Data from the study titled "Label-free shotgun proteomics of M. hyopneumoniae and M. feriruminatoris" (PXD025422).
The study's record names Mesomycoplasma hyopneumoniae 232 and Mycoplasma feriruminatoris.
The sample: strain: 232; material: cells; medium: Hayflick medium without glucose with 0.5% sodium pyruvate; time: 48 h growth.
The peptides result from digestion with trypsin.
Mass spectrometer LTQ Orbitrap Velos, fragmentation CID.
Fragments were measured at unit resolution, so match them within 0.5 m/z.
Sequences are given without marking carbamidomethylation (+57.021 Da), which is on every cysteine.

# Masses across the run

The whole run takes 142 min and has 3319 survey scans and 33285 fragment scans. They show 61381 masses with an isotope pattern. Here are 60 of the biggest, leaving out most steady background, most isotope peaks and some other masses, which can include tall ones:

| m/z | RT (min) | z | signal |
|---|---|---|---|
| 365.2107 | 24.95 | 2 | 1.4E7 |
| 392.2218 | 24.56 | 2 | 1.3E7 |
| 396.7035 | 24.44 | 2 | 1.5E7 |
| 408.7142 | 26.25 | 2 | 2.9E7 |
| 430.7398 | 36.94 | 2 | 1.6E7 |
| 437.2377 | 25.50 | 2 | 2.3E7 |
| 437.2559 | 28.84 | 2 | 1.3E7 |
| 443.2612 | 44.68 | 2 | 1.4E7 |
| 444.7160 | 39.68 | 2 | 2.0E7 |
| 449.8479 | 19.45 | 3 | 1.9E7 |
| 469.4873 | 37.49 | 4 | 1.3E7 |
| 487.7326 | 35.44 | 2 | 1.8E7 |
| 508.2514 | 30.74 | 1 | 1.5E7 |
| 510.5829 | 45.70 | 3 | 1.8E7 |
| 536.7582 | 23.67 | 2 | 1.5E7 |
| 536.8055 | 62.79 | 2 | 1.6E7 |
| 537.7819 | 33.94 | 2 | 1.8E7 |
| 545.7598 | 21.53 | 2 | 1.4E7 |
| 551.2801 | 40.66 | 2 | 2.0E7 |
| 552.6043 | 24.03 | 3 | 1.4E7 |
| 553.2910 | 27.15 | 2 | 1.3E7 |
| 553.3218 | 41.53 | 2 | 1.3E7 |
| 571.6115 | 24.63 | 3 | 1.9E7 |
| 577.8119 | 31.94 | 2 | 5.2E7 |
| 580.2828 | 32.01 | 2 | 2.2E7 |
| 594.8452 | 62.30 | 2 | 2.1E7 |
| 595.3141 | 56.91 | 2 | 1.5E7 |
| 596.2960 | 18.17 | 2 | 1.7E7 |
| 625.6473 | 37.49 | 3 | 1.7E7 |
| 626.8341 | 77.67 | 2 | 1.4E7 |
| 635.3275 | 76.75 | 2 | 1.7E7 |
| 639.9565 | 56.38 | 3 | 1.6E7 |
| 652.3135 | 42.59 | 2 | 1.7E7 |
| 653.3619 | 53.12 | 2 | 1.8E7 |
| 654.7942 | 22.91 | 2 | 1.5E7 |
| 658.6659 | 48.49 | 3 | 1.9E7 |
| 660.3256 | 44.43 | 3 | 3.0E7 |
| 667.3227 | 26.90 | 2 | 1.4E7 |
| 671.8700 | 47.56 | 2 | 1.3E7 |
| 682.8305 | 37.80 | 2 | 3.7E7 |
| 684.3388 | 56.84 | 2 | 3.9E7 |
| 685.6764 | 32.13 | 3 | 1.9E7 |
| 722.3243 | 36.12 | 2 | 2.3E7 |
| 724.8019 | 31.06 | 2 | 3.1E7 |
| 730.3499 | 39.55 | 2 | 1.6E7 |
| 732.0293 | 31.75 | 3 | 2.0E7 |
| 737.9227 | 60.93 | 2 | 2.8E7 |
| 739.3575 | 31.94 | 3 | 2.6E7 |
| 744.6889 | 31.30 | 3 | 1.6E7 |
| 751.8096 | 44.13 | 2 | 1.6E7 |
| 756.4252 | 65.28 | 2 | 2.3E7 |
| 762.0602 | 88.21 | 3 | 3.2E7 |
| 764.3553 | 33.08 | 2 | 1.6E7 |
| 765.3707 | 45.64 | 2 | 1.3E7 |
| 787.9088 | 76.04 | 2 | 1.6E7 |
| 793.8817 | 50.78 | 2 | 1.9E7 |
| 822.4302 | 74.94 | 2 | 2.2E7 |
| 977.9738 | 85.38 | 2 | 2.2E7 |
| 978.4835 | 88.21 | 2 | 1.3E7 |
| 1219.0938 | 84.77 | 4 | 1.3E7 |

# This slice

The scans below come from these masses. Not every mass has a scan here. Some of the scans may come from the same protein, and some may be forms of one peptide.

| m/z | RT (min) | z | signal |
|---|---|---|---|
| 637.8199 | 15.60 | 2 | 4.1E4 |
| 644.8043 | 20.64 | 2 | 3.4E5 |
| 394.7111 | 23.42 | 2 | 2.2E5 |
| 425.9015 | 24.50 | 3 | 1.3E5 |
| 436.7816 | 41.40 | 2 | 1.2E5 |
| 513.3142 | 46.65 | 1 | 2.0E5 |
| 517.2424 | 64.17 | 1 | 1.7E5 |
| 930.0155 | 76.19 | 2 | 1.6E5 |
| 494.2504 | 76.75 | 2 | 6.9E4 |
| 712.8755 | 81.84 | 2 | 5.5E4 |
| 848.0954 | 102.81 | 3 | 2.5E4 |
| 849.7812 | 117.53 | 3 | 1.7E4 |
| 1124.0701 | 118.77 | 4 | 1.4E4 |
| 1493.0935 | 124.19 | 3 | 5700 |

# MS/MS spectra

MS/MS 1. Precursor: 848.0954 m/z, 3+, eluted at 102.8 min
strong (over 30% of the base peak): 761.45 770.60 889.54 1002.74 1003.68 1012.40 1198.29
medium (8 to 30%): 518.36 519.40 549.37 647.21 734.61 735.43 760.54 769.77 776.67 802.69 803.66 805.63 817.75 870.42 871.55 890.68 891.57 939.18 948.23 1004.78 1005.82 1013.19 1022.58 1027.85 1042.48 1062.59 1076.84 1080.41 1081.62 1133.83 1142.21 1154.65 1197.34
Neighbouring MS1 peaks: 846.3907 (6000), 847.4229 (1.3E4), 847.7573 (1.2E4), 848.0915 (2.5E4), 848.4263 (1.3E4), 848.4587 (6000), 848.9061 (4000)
Proposed sequence: NTANFSQGGLYSANLLELEEEIK selected as M+2, 25%; else N[+0.9840]TANFSQGGLYSANLLELEEEIK selected as M+1, 15%; else NTAN[+0.9840]FSQGGLYSANLLELEEEIK selected as M+1, 10%
Deamidation and a 13C precursor both add about 1 Da.
Source protein: Lipoprotein (mhp436, Q600L9, Mesomycoplasma hyopneumoniae), if the peptide is right
Annotation for the first candidate: 518.36 = y4; 760.54 = y6; 889.54 = y7; 890.68 = y7 13C; 1002.74 = y8; 1012.40 = b19 2+; 1076.84 = b20 2+

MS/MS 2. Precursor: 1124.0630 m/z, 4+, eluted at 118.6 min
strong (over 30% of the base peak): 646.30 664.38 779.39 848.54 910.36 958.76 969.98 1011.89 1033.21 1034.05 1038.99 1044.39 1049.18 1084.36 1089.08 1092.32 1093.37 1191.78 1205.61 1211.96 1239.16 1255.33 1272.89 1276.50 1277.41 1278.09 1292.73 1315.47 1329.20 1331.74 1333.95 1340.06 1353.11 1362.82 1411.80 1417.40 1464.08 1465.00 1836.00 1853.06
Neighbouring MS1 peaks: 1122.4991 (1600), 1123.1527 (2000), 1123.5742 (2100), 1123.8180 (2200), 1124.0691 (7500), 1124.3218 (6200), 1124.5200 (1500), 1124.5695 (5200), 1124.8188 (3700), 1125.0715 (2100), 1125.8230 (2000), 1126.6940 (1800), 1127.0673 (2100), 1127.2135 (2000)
Proposed sequence: LGEHNIDVLEGNEQFINAAKIITHPNFN[+0.9840]GNTLDNDIM[+15.9949]LIK selected as M+1, 15%; else LGEHNIDVLEGNEQFINAAKIITHPN[+0.9840]FN[+0.9840]GNTLDNDIM[+15.9949]LIK, 10%; else LGEHNIDVLEGNEQFIN[+0.9840]AAKIITHPNFN[+0.9840]GNTLDNDIM[+15.9949]LIK, 10%; else LGEHNIDVLEGNEQFINAAKIITHPNFN[+0.9840]GN[+0.9840]TLDNDIM[+15.9949]LIK, 10%
Source protein: Trypsin (P00761, Sus scrofa), a common contaminant, if the peptide is right
Annotation for the first candidate: 646.30 = b12 2+ or b6-H2O; 664.38 = b6; 779.39 = b7; 848.54 = b15 2+; 1033.21 = b19 2+; 1044.39 = b28 3+; 1191.78 = y10; 1329.20 = b24 2+; 1362.82 = y12; 1411.80 = b38 3+; 1836.00 = y16

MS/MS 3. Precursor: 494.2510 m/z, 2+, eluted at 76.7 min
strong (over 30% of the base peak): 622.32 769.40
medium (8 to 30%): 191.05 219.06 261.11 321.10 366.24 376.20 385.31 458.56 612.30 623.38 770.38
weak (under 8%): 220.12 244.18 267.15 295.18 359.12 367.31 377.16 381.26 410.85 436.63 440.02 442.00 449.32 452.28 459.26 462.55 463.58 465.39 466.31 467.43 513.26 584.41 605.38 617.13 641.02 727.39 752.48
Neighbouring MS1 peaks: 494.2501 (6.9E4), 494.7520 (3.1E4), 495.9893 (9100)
Proposed sequence: AFFFVDNK, 99%
Source protein: Lipoprotein (mhp436, Q600L9, Mesomycoplasma hyopneumoniae)
Annotation: 191.05 = a2; 219.06 = b2; 261.11 = y2; 359.12 = y3-NH3; 366.24 = b3; 367.31 = b3 13C; 376.20 = y3; 377.16 = y3 13C; 385.31 = y6 2+; 513.26 = b4; 584.41 = a5; 612.30 = b5; 622.32 = y5; 623.38 = y5 13C; 727.39 = b6; 769.40 = y6; 770.38 = y6 13C

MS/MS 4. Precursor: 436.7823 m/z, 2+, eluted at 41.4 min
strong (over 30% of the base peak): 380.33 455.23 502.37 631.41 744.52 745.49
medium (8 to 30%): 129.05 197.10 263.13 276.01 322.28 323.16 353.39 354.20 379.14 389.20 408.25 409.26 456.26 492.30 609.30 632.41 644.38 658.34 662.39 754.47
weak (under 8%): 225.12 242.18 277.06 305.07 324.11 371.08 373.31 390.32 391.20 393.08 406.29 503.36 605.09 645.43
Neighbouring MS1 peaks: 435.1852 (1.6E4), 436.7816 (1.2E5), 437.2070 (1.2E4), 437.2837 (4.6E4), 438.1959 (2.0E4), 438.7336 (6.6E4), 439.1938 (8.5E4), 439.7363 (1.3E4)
Proposed sequence: KLELITR, 90%; else IKELKNK, 10%
Different peptides fit this precursor.
Source protein: Lipoprotein (mhp436, Q600L9, Mesomycoplasma hyopneumoniae)
Annotation for the first candidate: 225.12 = b2-NH3; 242.18 = b2; 353.39 = b3-H2O; 354.20 = b3-NH3; 389.20 = y3; 390.32 = y3 13C; 502.37 = y4; 503.36 = y4 13C; 631.41 = y5; 632.41 = y5 13C; 744.52 = y6; 745.49 = y6 13C

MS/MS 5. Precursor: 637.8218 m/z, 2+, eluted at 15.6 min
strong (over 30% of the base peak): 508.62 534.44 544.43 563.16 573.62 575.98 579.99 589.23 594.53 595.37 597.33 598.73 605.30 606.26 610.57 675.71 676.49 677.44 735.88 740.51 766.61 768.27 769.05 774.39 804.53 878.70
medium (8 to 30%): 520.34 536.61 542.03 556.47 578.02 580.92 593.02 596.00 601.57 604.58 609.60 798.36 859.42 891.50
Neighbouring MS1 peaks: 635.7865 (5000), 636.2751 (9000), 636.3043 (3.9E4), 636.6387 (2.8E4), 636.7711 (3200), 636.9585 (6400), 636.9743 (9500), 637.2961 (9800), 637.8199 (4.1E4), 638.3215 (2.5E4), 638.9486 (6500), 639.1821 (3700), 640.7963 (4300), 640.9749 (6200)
Proposed sequence: unassigned

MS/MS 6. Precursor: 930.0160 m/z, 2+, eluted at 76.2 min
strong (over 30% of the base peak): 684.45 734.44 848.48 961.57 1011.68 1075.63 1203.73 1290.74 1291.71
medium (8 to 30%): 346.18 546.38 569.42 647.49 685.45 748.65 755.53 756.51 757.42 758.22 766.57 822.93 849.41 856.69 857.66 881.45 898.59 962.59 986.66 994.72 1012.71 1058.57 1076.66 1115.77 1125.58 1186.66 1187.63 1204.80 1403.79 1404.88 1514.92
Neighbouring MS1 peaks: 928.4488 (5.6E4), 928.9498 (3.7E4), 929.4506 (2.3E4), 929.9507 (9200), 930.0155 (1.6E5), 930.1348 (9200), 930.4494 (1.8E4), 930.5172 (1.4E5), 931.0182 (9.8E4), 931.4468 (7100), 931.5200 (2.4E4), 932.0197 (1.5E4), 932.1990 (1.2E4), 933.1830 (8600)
Proposed sequence: TLLQLSQNINSTSLAQK, 99%
Source protein: RNA polymerase sigma factor (rpoD, Q601Y8, Mesomycoplasma hyopneumoniae)
Annotation: 346.18 = y3; 546.38 = y5; 569.42 = b5; 647.49 = y6; 734.44 = y7; 766.57 = b7-H2O or y14 2+; 822.93 = y15 2+; 848.48 = y8; 849.41 = y8 13C; 881.45 = b8-NH3; 898.59 = b8; 961.57 = y9; 962.59 = y9 13C; 1011.68 = b9; 1012.71 = b9 13C; 1058.57 = y10-NH3; 1075.63 = y10; 1076.66 = y10 13C; 1125.58 = b10; 1186.66 = y11-NH3; 1187.63 = y11-NH3 13C; 1203.73 = y11; 1204.80 = y11 13C; 1290.74 = y12; 1291.71 = y12 13C; 1403.79 = y13; 1404.88 = y13 13C; 1514.92 = y14-NH3

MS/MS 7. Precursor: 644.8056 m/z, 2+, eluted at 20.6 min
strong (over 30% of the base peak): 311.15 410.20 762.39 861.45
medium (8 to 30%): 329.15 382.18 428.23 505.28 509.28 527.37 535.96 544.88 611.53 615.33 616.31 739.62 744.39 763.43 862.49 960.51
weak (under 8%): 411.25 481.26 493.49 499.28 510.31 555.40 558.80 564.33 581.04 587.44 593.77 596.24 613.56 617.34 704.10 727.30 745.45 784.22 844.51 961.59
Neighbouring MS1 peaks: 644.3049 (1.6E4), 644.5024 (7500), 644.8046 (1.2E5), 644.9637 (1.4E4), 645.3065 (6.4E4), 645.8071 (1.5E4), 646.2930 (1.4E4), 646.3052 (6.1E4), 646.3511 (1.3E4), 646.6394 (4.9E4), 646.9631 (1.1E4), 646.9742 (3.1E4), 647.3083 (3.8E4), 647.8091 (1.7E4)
Proposed sequence: EAQVVEQNDEK, 99%
Source protein: Lipoprotein (mhp436, Q600L9, Mesomycoplasma hyopneumoniae)
Annotation: 311.15 = b3-H2O; 329.15 = b3; 410.20 = b4-H2O; 428.23 = b4; 505.28 = y4; 509.28 = b5-H2O; 527.37 = b5; 535.96 = y9-H2O 2+; 544.88 = y9 2+; 615.33 = y5-H2O; 616.31 = y5-NH3; 617.34 = y5-NH3 13C; 744.39 = y6-H2O; 762.39 = y6; 763.43 = y6 13C; 844.51 = y7-NH3; 861.45 = y7; 862.49 = y7 13C; 960.51 = y8; 961.59 = y8 13C

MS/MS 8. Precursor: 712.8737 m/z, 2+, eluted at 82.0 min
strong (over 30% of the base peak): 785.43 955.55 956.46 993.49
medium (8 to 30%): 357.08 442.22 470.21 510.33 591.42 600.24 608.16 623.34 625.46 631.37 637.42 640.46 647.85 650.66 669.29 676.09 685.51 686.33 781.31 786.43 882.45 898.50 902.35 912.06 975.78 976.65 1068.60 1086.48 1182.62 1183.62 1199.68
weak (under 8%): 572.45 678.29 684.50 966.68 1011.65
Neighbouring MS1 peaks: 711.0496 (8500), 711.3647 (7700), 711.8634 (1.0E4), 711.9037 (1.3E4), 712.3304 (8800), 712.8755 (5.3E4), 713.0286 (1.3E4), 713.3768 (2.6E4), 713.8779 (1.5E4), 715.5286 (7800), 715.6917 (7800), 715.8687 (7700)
Proposed sequence: IENIGLVNDFYK, 99%
Source protein: Lipoprotein (mhp436, Q600L9, Mesomycoplasma hyopneumoniae)
Annotation: 357.08 = b3; 442.22 = a4; 470.21 = b4; 510.33 = b5-NH3; 572.45 = y4; 623.34 = b6-NH3; 640.46 = b6; 669.29 = y5-NH3; 686.33 = y5; 785.43 = y6; 786.43 = y6 13C; 898.50 = y7; 955.55 = y8; 956.46 = y8 13C; 1068.60 = y9; 1182.62 = y10; 1183.62 = y10 13C

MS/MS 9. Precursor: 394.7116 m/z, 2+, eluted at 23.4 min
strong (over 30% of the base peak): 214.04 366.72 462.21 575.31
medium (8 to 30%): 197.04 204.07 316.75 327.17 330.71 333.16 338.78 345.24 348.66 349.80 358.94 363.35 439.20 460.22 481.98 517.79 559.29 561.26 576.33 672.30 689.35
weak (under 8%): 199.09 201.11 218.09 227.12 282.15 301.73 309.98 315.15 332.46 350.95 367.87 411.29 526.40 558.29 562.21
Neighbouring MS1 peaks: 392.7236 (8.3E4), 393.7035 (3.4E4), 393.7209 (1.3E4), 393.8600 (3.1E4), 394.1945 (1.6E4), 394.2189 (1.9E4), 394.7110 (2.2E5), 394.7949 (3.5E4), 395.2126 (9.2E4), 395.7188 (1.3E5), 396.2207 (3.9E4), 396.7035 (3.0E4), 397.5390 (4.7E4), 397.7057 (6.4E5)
Proposed sequence: VNIEEGK, 99%
Source protein: RNA polymerase sigma factor (rpoD, Q601Y8, Mesomycoplasma hyopneumoniae)
Annotation: 197.04 = b2-NH3; 204.07 = y2; 214.04 = b2; 315.15 = y3-H2O; 327.17 = b3; 333.16 = y3; 345.24 = y6 2+; 439.20 = b4-NH3; 462.21 = y4; 558.29 = y5-NH3; 575.31 = y5; 576.33 = y5 13C; 672.30 = y6-NH3; 689.35 = y6

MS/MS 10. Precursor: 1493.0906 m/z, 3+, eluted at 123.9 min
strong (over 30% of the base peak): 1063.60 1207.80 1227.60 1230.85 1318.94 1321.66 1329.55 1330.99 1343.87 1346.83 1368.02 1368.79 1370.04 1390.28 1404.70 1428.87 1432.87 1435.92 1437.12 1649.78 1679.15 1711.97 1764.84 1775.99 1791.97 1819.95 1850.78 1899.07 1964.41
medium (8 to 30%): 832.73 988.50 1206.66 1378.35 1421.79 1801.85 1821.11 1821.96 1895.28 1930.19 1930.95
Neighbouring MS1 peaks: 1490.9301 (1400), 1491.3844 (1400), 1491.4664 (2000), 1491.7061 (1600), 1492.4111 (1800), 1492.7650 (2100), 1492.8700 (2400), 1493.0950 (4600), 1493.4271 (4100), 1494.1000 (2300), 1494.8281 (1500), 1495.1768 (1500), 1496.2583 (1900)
Proposed sequence: LGEHNIDVLEGN[+0.9840]EQFINAAKIITHPNFN[+0.9840]GNTLDNDIMLIK, 20%; else LGEHN[+0.9840]IDVLEGNEQFINAAKIITHPNFN[+0.9840]GNTLDNDIMLIK, 10%; else LGEHNIDVLEGNEQFIN[+0.9840]AAKIITHPNFN[+0.9840]GNTLDNDIMLIK, 10%
The fragments leave the site open.
Source protein: Trypsin (P00761, Sus scrofa), a common contaminant, if the peptide is right
Annotation for the first candidate: 1063.60 = b29 3+; 1206.66 = y21 2+; 1329.55 = b24 2+; 1346.83 = y12; 1378.35 = b25 2+; 1421.79 = b13; 1679.15 = y30 2+; 1801.85 = y16-H2O; 1819.95 = y16; 1821.11 = y16 13C; 1964.41 = y35 2+

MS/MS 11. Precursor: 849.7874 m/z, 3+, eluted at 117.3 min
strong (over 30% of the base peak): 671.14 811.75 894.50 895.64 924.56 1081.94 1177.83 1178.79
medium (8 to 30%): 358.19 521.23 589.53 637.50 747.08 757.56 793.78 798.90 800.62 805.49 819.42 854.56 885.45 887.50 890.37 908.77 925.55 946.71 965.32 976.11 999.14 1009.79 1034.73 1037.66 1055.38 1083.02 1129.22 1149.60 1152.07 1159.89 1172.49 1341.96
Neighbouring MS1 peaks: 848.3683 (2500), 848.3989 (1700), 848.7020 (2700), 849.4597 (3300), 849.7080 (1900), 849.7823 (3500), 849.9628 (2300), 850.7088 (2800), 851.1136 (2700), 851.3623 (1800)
Proposed sequence: GTLLPFQPANLENNLSSLSLFDR selected as M+1, 85%
Source protein: Lipoprotein (mhp436, Q600L9, Mesomycoplasma hyopneumoniae)
Annotation: 637.50 = y5; 757.56 = b7; 811.75 = y14 2+; 819.42 = y7-H2O; 854.56 = b8; 895.64 = y16 2+; 924.56 = y8; 946.71 = b18-H2O 2+; 999.14 = b19 2+; 1037.66 = y9; 1081.94 = y19 2+; 1129.22 = b21 2+ or y20-H2O 2+; 1177.83 = b22-H2O 2+

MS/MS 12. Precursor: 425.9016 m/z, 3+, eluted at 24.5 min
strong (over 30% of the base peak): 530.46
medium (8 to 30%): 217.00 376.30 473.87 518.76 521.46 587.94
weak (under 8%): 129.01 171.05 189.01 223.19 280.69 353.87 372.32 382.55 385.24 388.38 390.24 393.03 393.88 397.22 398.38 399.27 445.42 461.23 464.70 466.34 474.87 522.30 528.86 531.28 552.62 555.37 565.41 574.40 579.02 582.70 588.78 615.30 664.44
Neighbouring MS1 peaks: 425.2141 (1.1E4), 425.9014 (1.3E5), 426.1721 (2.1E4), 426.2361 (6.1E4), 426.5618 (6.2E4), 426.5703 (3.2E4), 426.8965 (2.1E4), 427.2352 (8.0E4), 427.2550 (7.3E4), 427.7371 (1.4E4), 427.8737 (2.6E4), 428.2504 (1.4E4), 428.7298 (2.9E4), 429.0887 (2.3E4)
Proposed sequence: TDLTREDGIKK, 99%
Source protein: RNA polymerase sigma factor (rpoD, Q601Y8, Mesomycoplasma hyopneumoniae)
Annotation: 189.01 = a2; 217.00 = b2; 280.69 = y5 2+; 388.38 = y3; 445.42 = y4; 473.87 = y8 2+; 521.46 = y9-H2O 2+; 530.46 = y9 2+; 565.41 = b10 2+; 587.94 = y10 2+

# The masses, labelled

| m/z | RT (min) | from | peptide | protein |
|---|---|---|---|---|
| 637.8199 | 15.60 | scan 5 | unlabelled | - |
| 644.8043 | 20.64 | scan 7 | EAQVVEQNDEK | mhp436 |
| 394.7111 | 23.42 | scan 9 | VNIEEGK | rpoD |
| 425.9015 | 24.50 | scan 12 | TDLTREDGIKK | rpoD |
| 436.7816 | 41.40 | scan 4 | KLELITR | mhp436 |
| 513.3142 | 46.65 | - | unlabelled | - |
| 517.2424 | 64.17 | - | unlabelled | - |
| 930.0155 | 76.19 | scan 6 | TLLQLSQNINSTSLAQK | rpoD |
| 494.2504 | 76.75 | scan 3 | AFFFVDNK | mhp436 |
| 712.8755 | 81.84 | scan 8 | IENIGLVNDFYK | mhp436 |
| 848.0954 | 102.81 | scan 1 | NTANFSQGGLYSANLLELEEEIK selected as M+2 (only a guess) | mhp436, if the peptide is right |
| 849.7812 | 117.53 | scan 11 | GTLLPFQPANLENNLSSLSLFDR selected as M+1 | mhp436 |
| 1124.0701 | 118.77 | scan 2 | LGEHNIDVLEGNEQFINAAKIITHPNFN[+0.9840]GNTLDNDIM[+15.9949]LIK selected as M+1 (only a guess) | Trypsin (P00761) of Sus scrofa, a contaminant, if the peptide is right |
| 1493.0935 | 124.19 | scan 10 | LGEHNIDVLEGN[+0.9840]EQFINAAKIITHPNFN[+0.9840]GNTLDNDIMLIK (only a guess) | Trypsin (P00761) of Sus scrofa, a contaminant, if the peptide is right |

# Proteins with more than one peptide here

- Scans 3, 4, 7, 8 and 11: 5 peptides of Lipoprotein (mhp436, Q600L9, Mesomycoplasma hyopneumoniae). These scans cover residues 267-277, 356-362, 382-389, 508-519 and 584-606 of its 636 residues. Scan 1 may belong here too.
- Scans 6, 9 and 12: 3 peptides of RNA polymerase sigma factor (rpoD, Q601Y8, Mesomycoplasma hyopneumoniae). These scans cover residues 51-57, 59-69 and 116-132 of its 676 residues.